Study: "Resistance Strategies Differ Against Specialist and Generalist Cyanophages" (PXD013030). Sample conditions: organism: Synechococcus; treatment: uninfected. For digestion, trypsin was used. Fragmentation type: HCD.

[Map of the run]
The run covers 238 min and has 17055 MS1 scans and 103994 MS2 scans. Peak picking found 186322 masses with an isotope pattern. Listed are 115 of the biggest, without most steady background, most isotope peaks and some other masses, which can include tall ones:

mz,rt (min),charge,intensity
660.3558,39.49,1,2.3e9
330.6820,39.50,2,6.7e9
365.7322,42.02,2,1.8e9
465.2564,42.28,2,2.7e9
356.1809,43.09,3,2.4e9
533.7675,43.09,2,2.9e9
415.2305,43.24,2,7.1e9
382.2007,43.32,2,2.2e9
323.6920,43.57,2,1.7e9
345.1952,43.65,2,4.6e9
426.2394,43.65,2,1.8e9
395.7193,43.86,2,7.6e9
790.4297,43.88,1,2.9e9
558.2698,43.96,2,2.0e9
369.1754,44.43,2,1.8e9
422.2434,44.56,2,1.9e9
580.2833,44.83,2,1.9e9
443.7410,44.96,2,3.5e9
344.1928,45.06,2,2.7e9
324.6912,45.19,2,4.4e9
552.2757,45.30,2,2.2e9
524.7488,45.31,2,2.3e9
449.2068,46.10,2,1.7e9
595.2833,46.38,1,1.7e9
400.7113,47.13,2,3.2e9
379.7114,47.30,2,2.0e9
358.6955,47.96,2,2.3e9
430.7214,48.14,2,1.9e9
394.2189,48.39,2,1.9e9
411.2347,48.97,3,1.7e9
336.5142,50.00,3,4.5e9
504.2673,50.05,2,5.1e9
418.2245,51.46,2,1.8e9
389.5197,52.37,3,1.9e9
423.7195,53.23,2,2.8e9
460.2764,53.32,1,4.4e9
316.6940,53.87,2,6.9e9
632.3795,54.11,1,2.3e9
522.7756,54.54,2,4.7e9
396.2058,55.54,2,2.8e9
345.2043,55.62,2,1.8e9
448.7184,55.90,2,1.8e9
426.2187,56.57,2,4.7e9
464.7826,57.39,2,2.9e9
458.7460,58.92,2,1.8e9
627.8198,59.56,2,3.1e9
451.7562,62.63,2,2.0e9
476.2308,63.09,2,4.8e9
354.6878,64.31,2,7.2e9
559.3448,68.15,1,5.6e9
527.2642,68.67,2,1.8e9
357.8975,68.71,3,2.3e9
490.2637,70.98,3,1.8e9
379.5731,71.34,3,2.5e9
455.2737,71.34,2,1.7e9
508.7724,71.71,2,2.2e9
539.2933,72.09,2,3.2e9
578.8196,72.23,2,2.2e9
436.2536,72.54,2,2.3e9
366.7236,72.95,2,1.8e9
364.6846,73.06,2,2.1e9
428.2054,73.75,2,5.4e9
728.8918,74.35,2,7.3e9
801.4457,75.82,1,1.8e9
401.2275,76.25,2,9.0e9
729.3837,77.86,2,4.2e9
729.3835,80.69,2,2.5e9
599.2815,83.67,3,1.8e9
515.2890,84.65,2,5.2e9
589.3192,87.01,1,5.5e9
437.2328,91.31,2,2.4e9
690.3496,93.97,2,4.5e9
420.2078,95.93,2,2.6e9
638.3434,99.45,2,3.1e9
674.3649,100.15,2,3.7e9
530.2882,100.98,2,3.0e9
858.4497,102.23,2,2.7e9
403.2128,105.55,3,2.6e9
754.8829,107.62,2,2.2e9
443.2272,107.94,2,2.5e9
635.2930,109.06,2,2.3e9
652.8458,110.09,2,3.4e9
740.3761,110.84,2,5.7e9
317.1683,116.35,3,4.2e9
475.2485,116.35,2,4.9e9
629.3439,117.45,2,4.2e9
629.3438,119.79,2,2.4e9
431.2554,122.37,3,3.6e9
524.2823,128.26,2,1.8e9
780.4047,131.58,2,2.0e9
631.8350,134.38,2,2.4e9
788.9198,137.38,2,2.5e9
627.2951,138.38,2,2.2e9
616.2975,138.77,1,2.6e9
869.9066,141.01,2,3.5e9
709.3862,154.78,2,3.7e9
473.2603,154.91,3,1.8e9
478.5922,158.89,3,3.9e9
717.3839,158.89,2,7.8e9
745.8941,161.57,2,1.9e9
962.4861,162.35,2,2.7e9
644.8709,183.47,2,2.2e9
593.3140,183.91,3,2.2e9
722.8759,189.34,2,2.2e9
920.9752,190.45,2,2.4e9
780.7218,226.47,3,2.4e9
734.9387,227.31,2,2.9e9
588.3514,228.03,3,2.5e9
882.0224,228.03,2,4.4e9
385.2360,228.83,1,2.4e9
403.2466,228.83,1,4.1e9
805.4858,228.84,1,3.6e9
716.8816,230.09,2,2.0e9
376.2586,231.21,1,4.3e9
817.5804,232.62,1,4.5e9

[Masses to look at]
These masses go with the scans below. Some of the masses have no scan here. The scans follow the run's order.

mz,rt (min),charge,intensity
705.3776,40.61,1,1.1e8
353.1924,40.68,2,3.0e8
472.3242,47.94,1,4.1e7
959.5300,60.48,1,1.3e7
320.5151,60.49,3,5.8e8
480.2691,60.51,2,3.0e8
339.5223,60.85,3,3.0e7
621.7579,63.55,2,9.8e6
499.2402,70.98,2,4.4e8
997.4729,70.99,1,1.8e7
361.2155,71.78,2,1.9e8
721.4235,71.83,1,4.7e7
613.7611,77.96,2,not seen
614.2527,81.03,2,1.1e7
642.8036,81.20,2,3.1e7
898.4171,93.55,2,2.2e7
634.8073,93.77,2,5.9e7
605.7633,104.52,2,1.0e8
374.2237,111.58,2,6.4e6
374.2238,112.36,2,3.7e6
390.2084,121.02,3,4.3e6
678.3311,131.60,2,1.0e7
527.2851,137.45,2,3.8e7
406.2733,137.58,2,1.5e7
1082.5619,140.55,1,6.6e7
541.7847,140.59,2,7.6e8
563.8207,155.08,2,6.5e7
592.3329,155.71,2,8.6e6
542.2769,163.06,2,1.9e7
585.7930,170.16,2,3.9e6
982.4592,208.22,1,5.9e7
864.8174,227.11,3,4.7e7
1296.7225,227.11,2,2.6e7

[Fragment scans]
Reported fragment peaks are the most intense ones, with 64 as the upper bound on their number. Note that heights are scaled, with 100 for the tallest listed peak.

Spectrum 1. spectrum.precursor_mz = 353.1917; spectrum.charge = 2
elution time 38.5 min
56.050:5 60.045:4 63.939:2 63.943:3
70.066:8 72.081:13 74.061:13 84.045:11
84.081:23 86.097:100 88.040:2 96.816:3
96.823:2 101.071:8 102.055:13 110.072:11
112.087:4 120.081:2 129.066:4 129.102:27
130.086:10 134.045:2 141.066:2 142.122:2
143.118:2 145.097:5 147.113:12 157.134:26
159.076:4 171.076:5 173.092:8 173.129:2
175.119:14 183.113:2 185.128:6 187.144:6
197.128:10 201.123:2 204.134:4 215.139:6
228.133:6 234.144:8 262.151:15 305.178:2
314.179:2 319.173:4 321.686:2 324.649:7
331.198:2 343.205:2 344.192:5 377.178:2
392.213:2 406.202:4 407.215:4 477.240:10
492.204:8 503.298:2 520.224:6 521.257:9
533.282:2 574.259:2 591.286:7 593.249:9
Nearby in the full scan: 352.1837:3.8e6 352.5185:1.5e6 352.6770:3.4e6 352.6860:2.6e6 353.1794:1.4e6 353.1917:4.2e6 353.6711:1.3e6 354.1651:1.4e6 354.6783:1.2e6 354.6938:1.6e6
Peak labels: imm(S) 60.045, imm(L/I) 86.097, imm(R-NH3) 112.087, y1 175.119, b2 228.133, y2 262.151, y3 319.173, y4 406.202, y5 477.240, y6-NH3 574.259, y6 591.286
Putative peptide: LNASGSR selected as M+1
Confidence in the match: 0.90

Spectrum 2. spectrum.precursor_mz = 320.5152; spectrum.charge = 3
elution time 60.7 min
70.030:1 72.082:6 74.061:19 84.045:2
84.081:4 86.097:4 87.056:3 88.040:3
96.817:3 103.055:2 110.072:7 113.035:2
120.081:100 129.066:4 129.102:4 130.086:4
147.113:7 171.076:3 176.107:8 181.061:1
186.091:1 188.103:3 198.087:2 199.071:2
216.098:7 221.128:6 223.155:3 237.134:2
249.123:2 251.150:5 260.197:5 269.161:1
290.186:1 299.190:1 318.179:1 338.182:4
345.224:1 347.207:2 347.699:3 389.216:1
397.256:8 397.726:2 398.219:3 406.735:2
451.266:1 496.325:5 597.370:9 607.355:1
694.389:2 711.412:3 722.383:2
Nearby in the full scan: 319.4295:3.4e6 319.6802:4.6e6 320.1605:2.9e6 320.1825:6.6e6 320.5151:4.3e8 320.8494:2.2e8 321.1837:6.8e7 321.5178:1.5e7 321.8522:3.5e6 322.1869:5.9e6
Peak labels: imm(V) 72.082, y1²⁺ 74.061, imm(K-NH3) 84.081, imm(L/I) 86.097, imm(N) 87.056, imm(H) 110.072, imm(F) 120.081, y1-H2O 129.102, y1-NH3 130.086, y1 147.113, int TN-CO 188.103, int TN-H2O 198.087, int TN 216.098, a2 221.128, int HI-CO 223.155, int VH 237.134, b2 249.123, int HI 251.150, y2 260.197, y5-H2O²⁺ 290.186, y5²⁺ 299.190, int TVH 338.182, y6-H2O²⁺ 347.207, y6-NH3²⁺ 347.699, y3 397.256, y7-H2O²⁺ 397.726, y7-NH3²⁺ 398.219, y7²⁺ 406.735, int TVHI 451.266, y4 496.325, y5 597.370, y6-NH3 694.389, y6 711.412
Putative peptide: FTNTVHIK
Confidence in the match: 0.99

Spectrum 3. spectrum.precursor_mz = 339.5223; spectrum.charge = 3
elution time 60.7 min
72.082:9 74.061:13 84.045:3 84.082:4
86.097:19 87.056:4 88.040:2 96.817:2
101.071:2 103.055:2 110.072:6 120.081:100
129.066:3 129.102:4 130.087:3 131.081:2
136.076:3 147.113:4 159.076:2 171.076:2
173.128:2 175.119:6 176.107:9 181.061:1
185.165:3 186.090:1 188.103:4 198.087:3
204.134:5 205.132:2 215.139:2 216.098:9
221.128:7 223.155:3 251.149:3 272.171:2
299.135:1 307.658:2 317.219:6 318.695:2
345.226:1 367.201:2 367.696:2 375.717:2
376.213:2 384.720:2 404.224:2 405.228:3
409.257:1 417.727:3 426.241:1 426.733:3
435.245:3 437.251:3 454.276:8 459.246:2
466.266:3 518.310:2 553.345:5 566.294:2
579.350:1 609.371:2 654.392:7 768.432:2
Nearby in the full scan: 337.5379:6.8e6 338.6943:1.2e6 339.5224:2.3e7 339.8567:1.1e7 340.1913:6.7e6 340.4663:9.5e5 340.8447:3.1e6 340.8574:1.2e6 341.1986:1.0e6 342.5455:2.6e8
Peak labels: imm(V) 72.082, y1²⁺ 74.061, imm(K-NH3) 84.082, imm(L/I) 86.097, imm(N) 87.056, imm(H) 110.072, imm(F) 120.081, y1-H2O 129.102, y1-NH3 130.087, y1 147.113, int TN-CO 188.103, int TN-H2O 198.087, int TN 216.098, a2 221.128, y5-H2O²⁺ 318.695, y6-H2O²⁺ 375.717, y6²⁺ 384.720, y7-H2O²⁺ 426.241, y7-NH3²⁺ 426.733, y7²⁺ 435.245, y3-NH3 437.251, y3 454.276, y4 553.345, y5 654.392, y6 768.432
Putative peptide: FTNTVH(+57.02)IK
Confidence in the match: 0.35
Other possibilities: FTNTVHIK(+57.02) (0.10)

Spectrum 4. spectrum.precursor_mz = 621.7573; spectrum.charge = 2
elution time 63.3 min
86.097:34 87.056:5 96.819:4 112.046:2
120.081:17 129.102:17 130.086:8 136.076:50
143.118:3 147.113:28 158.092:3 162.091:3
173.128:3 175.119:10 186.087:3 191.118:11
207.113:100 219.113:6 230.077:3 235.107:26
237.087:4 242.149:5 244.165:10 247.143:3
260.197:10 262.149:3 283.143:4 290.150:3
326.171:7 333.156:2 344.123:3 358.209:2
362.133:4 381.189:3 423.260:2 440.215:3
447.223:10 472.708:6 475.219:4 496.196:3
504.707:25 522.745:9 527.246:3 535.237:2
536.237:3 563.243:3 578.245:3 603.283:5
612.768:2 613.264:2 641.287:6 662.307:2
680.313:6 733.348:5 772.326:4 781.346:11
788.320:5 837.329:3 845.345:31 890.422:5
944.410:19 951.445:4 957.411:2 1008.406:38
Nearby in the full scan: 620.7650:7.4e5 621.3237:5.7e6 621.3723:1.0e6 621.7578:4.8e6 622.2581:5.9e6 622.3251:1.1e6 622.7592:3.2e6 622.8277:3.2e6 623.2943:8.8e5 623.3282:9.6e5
Peak labels: imm(N) 87.056, imm(F) 120.081, y1-H2O 129.102, y1-NH3 130.086, imm(Y) 136.076, y1 147.113, a2 207.113, b2 235.107, y8-NH3²⁺ 496.196, y8²⁺ 504.707, y9²⁺ 578.245, y6 788.320, y7 845.345, y8 1008.406
Putative peptide: SFYGM(+31.99)NSNYK
Confidence in the match: 0.85

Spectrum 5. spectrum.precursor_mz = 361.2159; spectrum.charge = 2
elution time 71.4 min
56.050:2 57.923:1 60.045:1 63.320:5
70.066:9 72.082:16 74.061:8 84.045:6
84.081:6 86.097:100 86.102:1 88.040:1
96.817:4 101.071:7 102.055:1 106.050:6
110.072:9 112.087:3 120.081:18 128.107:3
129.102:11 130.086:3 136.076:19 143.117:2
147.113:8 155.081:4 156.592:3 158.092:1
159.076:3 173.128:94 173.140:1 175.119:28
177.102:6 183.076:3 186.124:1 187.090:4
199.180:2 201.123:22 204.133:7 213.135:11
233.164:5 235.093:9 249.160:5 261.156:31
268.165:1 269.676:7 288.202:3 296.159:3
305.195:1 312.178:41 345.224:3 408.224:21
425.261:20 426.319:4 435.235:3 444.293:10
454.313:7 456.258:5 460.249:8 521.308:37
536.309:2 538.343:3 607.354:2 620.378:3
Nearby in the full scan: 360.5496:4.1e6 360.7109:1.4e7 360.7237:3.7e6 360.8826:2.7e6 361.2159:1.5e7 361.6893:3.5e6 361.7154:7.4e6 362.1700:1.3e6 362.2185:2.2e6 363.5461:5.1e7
Peak labels: imm(V) 72.082, a1 74.061, imm(K-NH3) 84.081, imm(L/I) 86.097, imm(F) 120.081, y1-H2O 129.102, y1-NH3 130.086, y1 147.113, a2 173.128, y2-H2O 186.124, b2 201.123, y2 204.133, y3 261.156, y4 408.224, y5 521.308, y6 620.378
Putative peptide: TVIFGGK
Confidence in the match: 0.99

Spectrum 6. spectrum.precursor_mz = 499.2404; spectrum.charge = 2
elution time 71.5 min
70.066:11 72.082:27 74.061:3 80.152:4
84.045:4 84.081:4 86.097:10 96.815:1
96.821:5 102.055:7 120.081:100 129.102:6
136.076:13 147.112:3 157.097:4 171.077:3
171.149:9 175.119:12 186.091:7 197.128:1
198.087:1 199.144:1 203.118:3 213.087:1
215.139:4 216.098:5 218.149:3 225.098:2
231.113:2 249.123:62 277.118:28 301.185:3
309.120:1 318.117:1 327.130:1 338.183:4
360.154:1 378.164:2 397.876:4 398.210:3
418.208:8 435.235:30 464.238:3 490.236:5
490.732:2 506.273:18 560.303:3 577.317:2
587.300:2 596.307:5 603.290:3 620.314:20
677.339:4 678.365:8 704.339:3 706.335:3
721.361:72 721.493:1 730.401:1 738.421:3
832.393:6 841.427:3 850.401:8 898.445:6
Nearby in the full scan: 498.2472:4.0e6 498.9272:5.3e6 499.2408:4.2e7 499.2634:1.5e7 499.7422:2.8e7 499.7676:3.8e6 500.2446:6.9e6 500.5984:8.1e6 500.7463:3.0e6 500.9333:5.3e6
Peak labels: imm(P) 70.066, imm(T) 74.061, imm(E-H2O) 84.045, imm(E) 102.055, imm(F) 120.081, imm(Y) 136.076, y1 175.119, int TN-H2O 198.087, int TN 216.098, a2 249.123, b2 277.118, y2 338.183, b3-H2O 360.154, b3 378.164, y3-NH3 418.208, y3 435.235, precursor-H2O²⁺ 490.236, precursor-NH3²⁺ 490.732, y4 506.273, y5-NH3 603.290, y5 620.314, y6-NH3 704.339, y6 721.361, y7-H2O 832.393, y7 850.401
Putative peptide: FETNAPYR
Confidence in the match: 0.99

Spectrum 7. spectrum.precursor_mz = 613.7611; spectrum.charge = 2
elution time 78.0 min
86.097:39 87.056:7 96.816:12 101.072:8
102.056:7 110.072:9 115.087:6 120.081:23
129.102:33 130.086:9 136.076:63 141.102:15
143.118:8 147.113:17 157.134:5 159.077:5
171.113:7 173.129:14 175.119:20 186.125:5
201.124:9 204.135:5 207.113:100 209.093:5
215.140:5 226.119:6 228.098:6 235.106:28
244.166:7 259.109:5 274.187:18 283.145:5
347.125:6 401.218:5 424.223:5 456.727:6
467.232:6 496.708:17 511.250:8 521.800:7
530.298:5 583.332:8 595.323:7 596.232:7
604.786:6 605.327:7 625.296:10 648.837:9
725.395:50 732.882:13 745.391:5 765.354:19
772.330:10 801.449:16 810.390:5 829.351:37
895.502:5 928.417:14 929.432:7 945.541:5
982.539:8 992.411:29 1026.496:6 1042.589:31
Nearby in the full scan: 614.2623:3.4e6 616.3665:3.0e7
Against scan 4, this peptide measures about 15.99 Da lighter. The peaks in common include that scan's b2 and y1. Moved by the same mass, divided by the ion's charge: that scan's y6 to 772.330, y7 to 829.351, y8 to 992.411, y8²⁺ to 496.708.
Peak labels: imm(N) 87.056, imm(F) 120.081, y1-H2O 129.102, y1-NH3 130.086, imm(Y) 136.076, y1 147.113, a2 207.113, b2 235.106, y3 424.223, y8²⁺ 496.708, y4 511.250, y5 625.296, y7-CH4SO 765.354, y6 772.330, y7 829.351, y8-CH4SO 928.417, y8 992.411
Putative peptide: SFYGM(+15.99)NSNYK
Confidence in the match: 0.99

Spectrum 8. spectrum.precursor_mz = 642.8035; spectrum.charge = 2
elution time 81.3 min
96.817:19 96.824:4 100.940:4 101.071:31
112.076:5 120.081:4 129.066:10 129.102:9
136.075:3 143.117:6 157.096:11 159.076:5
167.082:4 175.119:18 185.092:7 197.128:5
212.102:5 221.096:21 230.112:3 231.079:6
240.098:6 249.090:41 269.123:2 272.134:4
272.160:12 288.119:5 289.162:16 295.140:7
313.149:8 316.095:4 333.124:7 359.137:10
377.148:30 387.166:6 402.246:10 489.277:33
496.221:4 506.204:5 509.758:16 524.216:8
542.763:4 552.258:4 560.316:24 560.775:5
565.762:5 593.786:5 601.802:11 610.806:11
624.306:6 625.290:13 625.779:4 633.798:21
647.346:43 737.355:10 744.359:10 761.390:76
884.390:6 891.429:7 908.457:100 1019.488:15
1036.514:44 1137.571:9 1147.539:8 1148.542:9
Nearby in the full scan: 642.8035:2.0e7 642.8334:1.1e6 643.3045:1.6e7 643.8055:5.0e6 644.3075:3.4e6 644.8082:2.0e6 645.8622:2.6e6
Peak labels: imm(Q) 101.071, imm(F) 120.081, int SA 159.076, y1 175.119, b2-CH4SO 185.092, int TQ-H2O 212.102, a2 221.096, int TQ 230.112, b2-H2O 231.079, b2 249.090, y2-NH3 272.134, int ASL 272.160, y2 289.162, b3-CH4SO 313.149, b3-H2O 359.137, b3 377.148, y3 402.246, y4 489.277, a4 496.221, b4-H2O 506.204, y9-H2O²⁺ 509.758, b4 524.216, y5 560.316, y10-NH3²⁺ 560.775, precursor-CH4SO²⁺ 610.806, precursor-H2O²⁺ 633.798, y6 647.346, y7-NH3 744.359, y7 761.390, y8-NH3 891.429, y8 908.457, y9-NH3 1019.488, y9 1036.514, y10 1137.571
Putative peptide: M(+15.99)TQFNSASLNR
Confidence in the match: 0.99

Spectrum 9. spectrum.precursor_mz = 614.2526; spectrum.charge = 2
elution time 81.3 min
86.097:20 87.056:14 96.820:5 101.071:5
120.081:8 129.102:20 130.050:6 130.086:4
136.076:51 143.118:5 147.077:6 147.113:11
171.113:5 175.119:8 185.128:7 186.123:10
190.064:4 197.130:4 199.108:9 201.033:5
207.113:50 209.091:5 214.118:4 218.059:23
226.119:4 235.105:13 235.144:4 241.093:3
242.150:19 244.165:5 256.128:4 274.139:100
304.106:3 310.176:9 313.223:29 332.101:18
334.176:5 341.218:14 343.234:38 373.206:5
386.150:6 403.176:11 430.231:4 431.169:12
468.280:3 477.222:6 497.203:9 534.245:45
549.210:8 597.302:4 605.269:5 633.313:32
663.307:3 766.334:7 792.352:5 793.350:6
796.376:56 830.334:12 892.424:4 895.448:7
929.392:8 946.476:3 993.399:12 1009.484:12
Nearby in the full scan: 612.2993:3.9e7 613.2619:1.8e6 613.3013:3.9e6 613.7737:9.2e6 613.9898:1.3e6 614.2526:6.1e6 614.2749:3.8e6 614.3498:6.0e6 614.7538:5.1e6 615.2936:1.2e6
Peak labels: imm(N) 87.056, imm(F) 120.081, y1-H2O 129.102, y1-NH3 130.086, imm(Y) 136.076, y1 147.113, a2 207.113, b2 235.105, y2 310.176, y8²⁺ 497.203, y7-CH4SO 766.334, y7 830.334, y8 993.399
Putative peptide: SFYGM(+15.99)N(+0.98)SNYK
Confidence in the match: 0.35
Other possibilities: SFYGM(+15.99)NSN(+0.98)YK (0.10)

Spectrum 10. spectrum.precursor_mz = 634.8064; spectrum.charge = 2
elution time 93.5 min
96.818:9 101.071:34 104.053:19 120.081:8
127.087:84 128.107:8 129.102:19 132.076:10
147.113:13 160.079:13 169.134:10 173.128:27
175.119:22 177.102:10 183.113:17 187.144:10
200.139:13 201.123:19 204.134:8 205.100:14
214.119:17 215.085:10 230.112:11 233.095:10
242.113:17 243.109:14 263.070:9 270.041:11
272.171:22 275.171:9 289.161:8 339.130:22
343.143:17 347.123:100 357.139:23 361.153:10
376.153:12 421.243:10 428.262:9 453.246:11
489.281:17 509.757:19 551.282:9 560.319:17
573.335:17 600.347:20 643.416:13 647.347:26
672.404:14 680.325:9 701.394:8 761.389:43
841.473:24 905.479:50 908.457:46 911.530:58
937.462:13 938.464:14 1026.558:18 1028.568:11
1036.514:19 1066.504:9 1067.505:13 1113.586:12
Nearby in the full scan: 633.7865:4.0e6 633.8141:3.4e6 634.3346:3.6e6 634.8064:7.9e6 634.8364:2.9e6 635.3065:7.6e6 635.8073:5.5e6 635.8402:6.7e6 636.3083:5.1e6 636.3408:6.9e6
Compared with scan 8, this peptide measures about 15.99 Da lighter. The peaks in common include that scan's y1, y2, y4, y5, y6, y7, y8 and y9. Shifted by that mass: scan 8's b2 to 233.095, b3 to 361.153.
Peak labels: imm(Q) 101.071, imm(M) 104.053, imm(F) 120.081, y1 175.119, a2 205.100, b2-H2O 215.085, b2 233.095, y2 289.161, b3-H2O 343.143, b3 361.153, y4 489.281, y9-H2O²⁺ 509.757, y5 560.319, y6 647.347, y7 761.389, y8 908.457, y9 1036.514
Putative peptide: MTQFNSASLNR
Confidence in the match: 0.99

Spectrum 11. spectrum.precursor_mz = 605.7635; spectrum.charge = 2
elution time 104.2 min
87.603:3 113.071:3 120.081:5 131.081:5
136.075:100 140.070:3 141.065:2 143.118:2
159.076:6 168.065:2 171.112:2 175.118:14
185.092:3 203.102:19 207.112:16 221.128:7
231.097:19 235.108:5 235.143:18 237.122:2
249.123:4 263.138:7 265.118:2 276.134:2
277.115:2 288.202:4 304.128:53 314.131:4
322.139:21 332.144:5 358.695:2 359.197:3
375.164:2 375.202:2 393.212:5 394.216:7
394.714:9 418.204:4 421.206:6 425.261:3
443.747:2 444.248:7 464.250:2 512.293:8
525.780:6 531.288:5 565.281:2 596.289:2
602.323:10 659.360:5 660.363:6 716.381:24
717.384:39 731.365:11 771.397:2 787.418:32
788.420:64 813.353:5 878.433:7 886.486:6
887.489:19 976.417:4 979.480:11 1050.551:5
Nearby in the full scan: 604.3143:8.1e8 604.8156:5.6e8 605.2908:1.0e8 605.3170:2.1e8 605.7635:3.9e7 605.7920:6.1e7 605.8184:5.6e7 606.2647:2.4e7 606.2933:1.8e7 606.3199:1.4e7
Against scan 7, this peptide measures about 16.00 Da lighter. Shared peaks include scan 7's b2. Shifted by that mass: scan 7's y7 to 813.353, y8 to 976.417.
Peak labels: imm(F) 120.081, imm(Y) 136.075, a2 207.112, b2 235.108, y7 813.353, y8 976.417
Putative peptide: SFYGMNSNYK
Confidence in the match: 0.60
Probable second peptide in the scan: TETFEALQDR (2+, m/z 605.29): y1 175.118, b2 231.097, b3 332.144, y3 418.204, y4 531.288, y5 602.323, y6 731.365, y7 878.433, y8 979.480

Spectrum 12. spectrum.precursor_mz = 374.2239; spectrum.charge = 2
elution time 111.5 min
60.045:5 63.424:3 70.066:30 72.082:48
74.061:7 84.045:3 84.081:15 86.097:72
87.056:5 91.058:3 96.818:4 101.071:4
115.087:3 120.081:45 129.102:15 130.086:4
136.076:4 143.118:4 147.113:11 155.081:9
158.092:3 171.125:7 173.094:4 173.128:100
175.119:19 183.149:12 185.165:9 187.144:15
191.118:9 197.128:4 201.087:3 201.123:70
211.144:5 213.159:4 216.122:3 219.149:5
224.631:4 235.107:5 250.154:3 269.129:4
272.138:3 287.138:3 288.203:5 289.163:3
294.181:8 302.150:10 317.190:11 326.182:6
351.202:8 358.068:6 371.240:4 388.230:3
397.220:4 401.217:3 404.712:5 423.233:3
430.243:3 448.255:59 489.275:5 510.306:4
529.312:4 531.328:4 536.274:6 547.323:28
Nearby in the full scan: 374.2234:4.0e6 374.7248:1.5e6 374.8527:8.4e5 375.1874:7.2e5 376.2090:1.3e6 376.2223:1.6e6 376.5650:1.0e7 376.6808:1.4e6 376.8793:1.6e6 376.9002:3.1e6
Peak labels: a1 60.045, imm(P) 70.066, imm(V) 72.082, imm(K-NH3) 84.081, imm(L/I) 86.097, imm(F) 120.081, y1-H2O 129.102, y1-NH3 130.086, y1 147.113, int PG 155.081, a2 173.128, int LV-CO 185.165, int VP 197.128, b2 201.123, int LV 213.159, y4²⁺ 224.631, y2 294.181, int PGF 302.150, y3 351.202, int VPGF 401.217, y4-H2O 430.243, y4 448.255, y5 547.323
Putative peptide: SLVPGFK
Confidence in the match: 0.99

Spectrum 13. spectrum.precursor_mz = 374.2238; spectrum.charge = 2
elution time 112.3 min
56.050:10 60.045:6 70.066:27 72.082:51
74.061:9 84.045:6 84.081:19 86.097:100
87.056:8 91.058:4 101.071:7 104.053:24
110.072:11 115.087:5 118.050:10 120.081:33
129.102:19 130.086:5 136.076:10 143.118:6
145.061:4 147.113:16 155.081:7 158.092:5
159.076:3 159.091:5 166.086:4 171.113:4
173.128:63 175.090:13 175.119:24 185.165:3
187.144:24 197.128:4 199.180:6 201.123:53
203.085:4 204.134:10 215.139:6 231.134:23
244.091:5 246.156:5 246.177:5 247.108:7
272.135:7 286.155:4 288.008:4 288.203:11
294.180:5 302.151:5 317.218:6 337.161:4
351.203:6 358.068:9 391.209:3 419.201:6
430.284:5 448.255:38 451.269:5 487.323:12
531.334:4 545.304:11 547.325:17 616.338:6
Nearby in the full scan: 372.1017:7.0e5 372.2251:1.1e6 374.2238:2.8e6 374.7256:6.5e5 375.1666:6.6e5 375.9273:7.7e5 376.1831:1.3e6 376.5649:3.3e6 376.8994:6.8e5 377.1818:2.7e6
The same precursor as scan 12. Recurring here: scan 12's b2, y1, y2, y3, y4 and y5.
Peak labels: a1 60.045, imm(P) 70.066, imm(V) 72.082, imm(K-NH3) 84.081, imm(L/I) 86.097, imm(F) 120.081, y1-H2O 129.102, y1-NH3 130.086, y1 147.113, int PG 155.081, a2 173.128, int VP 197.128, b2 201.123, y2 294.180, int PGF 302.151, y3 351.203, y4 448.255, y5 547.325
Putative peptide: SLVPGFK
Confidence in the match: 0.98

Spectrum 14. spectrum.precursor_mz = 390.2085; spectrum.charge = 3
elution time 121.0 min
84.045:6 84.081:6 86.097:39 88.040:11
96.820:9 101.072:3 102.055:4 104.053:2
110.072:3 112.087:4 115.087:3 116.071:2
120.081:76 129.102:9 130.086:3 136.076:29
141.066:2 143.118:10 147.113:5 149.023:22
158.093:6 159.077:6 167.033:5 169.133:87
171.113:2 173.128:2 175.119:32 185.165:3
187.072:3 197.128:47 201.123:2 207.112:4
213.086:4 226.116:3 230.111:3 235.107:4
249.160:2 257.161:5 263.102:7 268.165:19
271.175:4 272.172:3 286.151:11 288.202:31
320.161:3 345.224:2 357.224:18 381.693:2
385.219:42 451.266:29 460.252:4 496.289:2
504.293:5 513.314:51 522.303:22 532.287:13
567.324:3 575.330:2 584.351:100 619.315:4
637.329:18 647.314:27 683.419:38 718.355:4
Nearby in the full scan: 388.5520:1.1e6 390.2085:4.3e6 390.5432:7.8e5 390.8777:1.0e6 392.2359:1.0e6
Peak labels: imm(E-H2O) 84.045, imm(L/I) 86.097, imm(D) 88.040, imm(E) 102.055, imm(R-NH3) 112.087, imm(F) 120.081, imm(Y) 136.076, y1-NH3 158.093, int DA-CO 159.077, y1 175.119, int DA 187.072, int AY-CO 207.112, int AY 235.107, int FD 263.102, y2-NH3 271.175, b2 286.151, y2 288.202, a3 357.224, b3 385.219, y3 451.266, y4-H2O 504.293, y4 522.303, b4 532.287, y5-H2O 619.315, y5 637.329, b5 647.314, b6 718.355
Putative peptide: REVFDAYLR
Confidence in the match: 0.99

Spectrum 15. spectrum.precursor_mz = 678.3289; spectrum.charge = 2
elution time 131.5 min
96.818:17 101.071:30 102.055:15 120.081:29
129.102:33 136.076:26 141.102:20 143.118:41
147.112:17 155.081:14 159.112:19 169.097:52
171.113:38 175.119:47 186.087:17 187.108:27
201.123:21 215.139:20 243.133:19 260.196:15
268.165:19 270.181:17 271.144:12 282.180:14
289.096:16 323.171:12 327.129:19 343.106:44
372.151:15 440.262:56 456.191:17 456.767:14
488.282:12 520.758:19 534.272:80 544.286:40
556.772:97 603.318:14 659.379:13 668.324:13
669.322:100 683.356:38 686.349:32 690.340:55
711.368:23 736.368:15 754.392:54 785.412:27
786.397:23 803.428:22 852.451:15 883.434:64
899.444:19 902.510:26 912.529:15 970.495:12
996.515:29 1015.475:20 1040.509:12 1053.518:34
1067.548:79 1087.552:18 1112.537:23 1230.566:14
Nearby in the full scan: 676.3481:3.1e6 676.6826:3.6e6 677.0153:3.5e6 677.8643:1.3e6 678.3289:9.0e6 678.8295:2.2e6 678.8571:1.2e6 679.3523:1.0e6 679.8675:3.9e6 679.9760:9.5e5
Peak labels: a1 101.071, imm(E) 102.055, y1 175.119, b2 289.096, b3-NH3 343.106, y4 440.262, b4-NH3 456.191, y10²⁺ 534.272, precursor-H2O²⁺ 669.322, y6 683.356, y7 754.392, y8 883.434, y9 996.515, y10 1067.548
Putative peptide: QC(+57.02)ALEAGWPAPR
Confidence in the match: 0.99

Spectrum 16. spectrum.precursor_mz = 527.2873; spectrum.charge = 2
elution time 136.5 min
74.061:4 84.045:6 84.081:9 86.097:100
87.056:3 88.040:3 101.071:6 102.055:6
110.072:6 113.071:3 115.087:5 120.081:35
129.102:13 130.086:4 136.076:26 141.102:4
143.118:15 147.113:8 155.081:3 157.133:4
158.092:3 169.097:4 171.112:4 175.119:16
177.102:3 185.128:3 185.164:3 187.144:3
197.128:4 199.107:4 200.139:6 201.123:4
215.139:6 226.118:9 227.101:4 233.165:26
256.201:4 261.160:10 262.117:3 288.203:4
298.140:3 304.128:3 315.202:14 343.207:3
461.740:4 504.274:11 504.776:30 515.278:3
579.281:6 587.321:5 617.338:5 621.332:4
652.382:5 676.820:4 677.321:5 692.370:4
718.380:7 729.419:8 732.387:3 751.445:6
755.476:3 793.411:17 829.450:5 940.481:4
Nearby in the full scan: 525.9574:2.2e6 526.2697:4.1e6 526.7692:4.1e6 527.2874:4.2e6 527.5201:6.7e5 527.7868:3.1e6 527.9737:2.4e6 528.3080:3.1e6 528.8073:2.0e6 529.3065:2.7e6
Peak labels: imm(T) 74.061, imm(K-NH3) 84.081, imm(L/I) 86.097, imm(D) 88.040, imm(F) 120.081, y1-H2O 129.102, y1-NH3 130.086, y1 147.113, a2 233.165, b2 261.160, y8-H2O²⁺ 461.740, y5-CH4SO 515.278, y5 579.281, y6 692.370, y7-CH4SO 729.419, y7 793.411, y8 940.481
Putative peptide: IFTILM(+15.99)GDK
Confidence in the match: 0.99

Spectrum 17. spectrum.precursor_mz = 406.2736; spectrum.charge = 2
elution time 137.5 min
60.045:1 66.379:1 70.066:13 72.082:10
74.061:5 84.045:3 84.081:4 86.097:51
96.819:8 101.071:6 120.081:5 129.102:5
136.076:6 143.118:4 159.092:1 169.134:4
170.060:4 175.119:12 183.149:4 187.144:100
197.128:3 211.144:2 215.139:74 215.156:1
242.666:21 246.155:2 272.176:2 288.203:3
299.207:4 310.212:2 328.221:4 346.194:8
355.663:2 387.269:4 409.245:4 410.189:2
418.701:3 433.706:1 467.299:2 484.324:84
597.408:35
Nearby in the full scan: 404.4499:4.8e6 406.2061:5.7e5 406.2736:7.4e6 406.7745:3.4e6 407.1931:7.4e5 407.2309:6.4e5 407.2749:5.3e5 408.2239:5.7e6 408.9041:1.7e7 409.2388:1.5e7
Peak labels: imm(P) 70.066, imm(V) 72.082, a1 74.061, imm(L/I) 86.097, y1 175.119, int LP-CO 183.149, a2 187.144, b2-H2O 197.128, int LP 211.144, b2 215.139, y4²⁺ 242.666, y2 288.203, y5²⁺ 299.207, b3-H2O 310.212, b3 328.221, y3 387.269, y4-NH3 467.299, y4 484.324, y5 597.408
Putative peptide: TLLPVLR
Confidence in the match: 0.99

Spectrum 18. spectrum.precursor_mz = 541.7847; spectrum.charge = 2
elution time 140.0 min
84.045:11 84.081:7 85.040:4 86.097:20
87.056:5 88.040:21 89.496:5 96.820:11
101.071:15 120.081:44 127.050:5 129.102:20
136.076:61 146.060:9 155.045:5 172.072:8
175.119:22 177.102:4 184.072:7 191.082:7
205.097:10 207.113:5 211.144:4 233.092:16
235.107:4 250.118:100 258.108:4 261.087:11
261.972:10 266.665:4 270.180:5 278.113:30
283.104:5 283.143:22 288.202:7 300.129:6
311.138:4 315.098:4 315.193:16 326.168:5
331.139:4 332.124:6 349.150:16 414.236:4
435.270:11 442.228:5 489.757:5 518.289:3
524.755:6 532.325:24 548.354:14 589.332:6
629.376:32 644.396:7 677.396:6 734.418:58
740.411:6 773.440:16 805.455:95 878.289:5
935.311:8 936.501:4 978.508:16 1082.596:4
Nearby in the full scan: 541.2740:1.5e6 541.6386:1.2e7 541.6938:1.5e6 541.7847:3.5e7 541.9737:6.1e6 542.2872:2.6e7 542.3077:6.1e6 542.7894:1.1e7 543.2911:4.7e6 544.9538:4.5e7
Peak labels: imm(E-H2O) 84.045, imm(L/I) 86.097, a1 87.056, imm(F) 120.081, imm(Y) 136.076, y1 175.119, int YA-CO 207.113, int YA 235.107, a2 250.118, int AGE 258.108, b2-NH3 261.087, b2 278.113, y2 288.202, b3-H2O 331.139, b3-NH3 332.124, b3 349.150, y3 435.270, y4 548.354, y5 677.396, y6 734.418, y7 805.455
Putative peptide: NYAGEIFLR
Confidence in the match: 0.99

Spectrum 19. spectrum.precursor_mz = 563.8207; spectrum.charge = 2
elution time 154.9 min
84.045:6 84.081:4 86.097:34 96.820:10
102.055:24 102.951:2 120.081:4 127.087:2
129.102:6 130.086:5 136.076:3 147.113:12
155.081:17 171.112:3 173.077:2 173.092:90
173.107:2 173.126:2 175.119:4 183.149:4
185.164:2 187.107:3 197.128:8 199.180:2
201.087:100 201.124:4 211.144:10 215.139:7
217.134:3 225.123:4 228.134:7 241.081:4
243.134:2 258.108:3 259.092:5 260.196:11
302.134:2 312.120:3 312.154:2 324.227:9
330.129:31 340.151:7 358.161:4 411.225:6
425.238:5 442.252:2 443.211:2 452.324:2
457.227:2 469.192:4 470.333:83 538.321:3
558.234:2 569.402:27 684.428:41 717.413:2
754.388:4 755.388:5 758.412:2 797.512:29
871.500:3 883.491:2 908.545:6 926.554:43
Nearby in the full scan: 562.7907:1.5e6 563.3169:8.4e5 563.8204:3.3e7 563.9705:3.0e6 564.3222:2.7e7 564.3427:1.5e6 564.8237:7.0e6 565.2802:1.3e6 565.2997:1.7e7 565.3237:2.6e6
Peak labels: imm(E-H2O) 84.045, imm(K-NH3) 84.081, imm(L/I) 86.097, imm(E) 102.055, y1-H2O 129.102, y1-NH3 130.086, y1 147.113, a2 173.092, int PL-CO 183.149, int VP 197.128, b2 201.087, int PL 211.144, int EL-CO 215.139, int EL-H2O 225.123, int EE-H2O 241.081, int EL 243.134, int EE 259.092, y2 260.196, a3 302.134, b3-H2O 312.120, int DVP 312.154, int PLL 324.227, b3 330.129, int ELD-H2O 340.151, int ELD 358.161, int LDVP 425.238, b4 443.211, y4-H2O 452.324, int ELDV 457.227, y4 470.333, b5 558.234, y5 569.402, y6 684.428, y7 797.512, y8-H2O 908.545, y8 926.554
Putative peptide: AEELDVPLLK
Confidence in the match: 0.99

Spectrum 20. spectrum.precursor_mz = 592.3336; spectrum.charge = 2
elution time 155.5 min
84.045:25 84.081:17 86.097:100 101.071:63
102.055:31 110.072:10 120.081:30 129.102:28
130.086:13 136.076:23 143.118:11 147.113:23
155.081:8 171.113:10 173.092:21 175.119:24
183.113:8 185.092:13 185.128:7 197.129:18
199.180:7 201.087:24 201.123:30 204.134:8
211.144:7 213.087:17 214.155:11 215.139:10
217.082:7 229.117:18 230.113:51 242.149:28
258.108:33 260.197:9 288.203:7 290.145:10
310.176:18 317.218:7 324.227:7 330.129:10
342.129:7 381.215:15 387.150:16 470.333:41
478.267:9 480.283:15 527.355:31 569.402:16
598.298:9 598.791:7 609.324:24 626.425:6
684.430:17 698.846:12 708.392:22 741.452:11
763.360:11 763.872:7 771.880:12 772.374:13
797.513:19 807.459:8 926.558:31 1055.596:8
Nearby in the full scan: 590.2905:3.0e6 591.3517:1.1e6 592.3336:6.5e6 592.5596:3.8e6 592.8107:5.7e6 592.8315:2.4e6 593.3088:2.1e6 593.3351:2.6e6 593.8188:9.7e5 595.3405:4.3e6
Relative to scan 19, the neutral mass is about 57.03 Da heavier. Shared peaks include that scan's y1, y2, y4, y5, y6, y7 and y8. Moved by the same mass: scan 19's b2 to 258.108, b3 to 387.150.
Peak labels: imm(E-H2O) 84.045, imm(K-NH3) 84.081, imm(L/I) 86.097, a1 101.071, imm(E) 102.055, y1-H2O 129.102, y1-NH3 130.086, y1 147.113, a2 230.113, b2 258.108, y2 260.197, int PLL 324.227, b3 387.150, y4 470.333, y5 569.402, y6 684.430, y7 797.513, y8 926.558, y9 1055.596
Putative peptide: (+57.02)-AEELDVPLLK
Confidence in the match: 0.85

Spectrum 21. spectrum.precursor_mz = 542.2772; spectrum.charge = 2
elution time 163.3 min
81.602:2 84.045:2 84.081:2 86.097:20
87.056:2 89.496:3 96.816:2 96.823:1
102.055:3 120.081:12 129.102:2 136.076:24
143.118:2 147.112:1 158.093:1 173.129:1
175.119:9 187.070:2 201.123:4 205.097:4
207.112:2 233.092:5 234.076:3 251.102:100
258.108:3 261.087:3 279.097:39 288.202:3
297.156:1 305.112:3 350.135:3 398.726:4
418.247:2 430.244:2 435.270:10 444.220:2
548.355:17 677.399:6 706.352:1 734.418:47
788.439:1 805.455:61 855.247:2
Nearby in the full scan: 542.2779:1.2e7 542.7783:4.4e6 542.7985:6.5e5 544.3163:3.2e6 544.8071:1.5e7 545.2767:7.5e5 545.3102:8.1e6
Relative to scan 18, this peptide measures about 0.98 Da heavier. The peaks in common include scan 18's y1, y2, y3, y4, y5, y6 and y7. Moved by the same mass: scan 18's b2 to 279.097, b3 to 350.135.
Peak labels: imm(E-H2O) 84.045, imm(L/I) 86.097, imm(E) 102.055, imm(F) 120.081, imm(Y) 136.076, y1-NH3 158.093, y1 175.119, int GE 187.070, a2 251.102, int AGE 258.108, b2-H2O 261.087, b2 279.097, y2 288.202, b3 350.135, y3-NH3 418.247, y3 435.270, y4 548.355, y5 677.399, y6 734.418, y7 805.455
Putative peptide: N(+0.98)YAGEIFLR
Confidence in the match: 0.98

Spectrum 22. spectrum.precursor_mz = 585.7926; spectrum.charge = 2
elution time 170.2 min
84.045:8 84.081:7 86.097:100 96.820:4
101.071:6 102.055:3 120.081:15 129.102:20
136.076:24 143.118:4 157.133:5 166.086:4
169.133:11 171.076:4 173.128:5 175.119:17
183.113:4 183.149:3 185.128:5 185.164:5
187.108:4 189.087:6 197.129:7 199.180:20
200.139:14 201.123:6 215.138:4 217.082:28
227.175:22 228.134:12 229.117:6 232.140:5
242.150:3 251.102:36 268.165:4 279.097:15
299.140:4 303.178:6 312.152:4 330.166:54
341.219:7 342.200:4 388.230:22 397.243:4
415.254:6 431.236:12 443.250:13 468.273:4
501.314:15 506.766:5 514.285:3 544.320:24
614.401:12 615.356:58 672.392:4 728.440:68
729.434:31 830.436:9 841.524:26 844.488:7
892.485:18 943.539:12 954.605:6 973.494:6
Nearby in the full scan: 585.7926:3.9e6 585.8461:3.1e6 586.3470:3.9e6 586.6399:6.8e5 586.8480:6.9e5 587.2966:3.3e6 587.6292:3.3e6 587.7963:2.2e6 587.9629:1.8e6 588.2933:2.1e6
Peak labels: imm(L/I) 86.097, imm(Y) 136.076, y1 175.119, y2 232.140, a2 251.102, b2 279.097, int DLL 342.200, y4 388.230, y5 501.314, y6 614.401, y8 892.485
Putative peptide: DYYDLLGVGR
Confidence in the match: 0.95

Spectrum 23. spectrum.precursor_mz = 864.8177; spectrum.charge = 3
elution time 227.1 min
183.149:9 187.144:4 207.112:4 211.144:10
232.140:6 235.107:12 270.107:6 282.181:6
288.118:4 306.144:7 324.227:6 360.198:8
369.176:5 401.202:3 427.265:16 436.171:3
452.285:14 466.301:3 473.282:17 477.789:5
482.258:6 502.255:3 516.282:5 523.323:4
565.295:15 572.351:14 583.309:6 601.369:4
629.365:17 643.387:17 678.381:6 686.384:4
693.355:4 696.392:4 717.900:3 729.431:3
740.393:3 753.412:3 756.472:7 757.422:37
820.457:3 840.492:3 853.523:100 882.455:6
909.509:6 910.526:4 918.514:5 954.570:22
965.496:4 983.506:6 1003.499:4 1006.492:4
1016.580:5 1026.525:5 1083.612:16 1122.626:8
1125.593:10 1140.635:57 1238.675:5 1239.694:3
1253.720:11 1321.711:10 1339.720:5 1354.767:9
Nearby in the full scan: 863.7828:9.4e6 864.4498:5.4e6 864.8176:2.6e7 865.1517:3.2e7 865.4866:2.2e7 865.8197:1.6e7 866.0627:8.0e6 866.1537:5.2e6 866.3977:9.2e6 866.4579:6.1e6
Peak labels: int PL-CO 183.149, a2 207.112, int PL 211.144, y2 232.140, b2 235.107, int PGD 270.107, int APL 282.181, int GET 288.118, b3 306.144, int PLL 324.227, y3 360.198, int PGDV 369.176, int TIGE 401.202, y8²⁺ 427.265, int PLLQ 452.285, y4 473.282, y9²⁺ 477.789, int PGDVL 482.258, b5 516.282, y5 572.351, int PGDVLT 583.309, a6 601.369, b6 629.365, y6 643.387, a7 729.431, b7-NH3 740.393, y7 756.472, b7 757.422, y8 853.523, y18-H2O²⁺ 909.509, y18²⁺ 918.514, y9 954.570, b10 1026.525, y10 1083.612, y11-H2O 1122.626, b11 1125.593, y11 1140.635, b12 1238.675, y12 1253.720, b13-H2O 1321.711, b13 1339.720, y13 1354.767
Putative peptide: YAAPLLQPGDVLTIGETPLAVIQGR
Confidence in the match: 0.99

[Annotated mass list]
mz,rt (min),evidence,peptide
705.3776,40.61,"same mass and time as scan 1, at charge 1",LNASGSR selected as M+1
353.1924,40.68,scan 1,LNASGSR selected as M+1
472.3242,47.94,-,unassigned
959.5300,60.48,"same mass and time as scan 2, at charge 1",FTNTVHIK
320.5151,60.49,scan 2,FTNTVHIK
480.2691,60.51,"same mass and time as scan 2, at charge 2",FTNTVHIK
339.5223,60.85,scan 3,FTNTVH(+57.02)IK (only a guess)
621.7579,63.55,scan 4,SFYGM(+31.99)NSNYK
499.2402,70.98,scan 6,FETNAPYR
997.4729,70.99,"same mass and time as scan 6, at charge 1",FETNAPYR
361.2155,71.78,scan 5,TVIFGGK
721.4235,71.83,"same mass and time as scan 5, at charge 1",TVIFGGK
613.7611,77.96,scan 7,SFYGM(+15.99)NSNYK
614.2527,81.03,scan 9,SFYGM(+15.99)N(+0.98)SNYK (only a guess)
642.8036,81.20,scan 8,M(+15.99)TQFNSASLNR
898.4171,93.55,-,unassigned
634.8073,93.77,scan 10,MTQFNSASLNR
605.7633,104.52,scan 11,SFYGMNSNYK (uncertain)
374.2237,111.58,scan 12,SLVPGFK
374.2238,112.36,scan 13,SLVPGFK
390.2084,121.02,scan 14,REVFDAYLR
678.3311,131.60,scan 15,QC(+57.02)ALEAGWPAPR
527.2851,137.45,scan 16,IFTILM(+15.99)GDK
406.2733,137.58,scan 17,TLLPVLR
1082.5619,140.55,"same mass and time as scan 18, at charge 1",NYAGEIFLR
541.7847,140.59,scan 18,NYAGEIFLR
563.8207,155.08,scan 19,AEELDVPLLK
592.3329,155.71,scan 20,(+57.02)-AEELDVPLLK
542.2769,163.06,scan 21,N(+0.98)YAGEIFLR
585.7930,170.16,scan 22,DYYDLLGVGR
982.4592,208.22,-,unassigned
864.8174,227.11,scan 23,YAAPLLQPGDVLTIGETPLAVIQGR
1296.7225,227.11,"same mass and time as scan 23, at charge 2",YAAPLLQPGDVLTIGETPLAVIQGR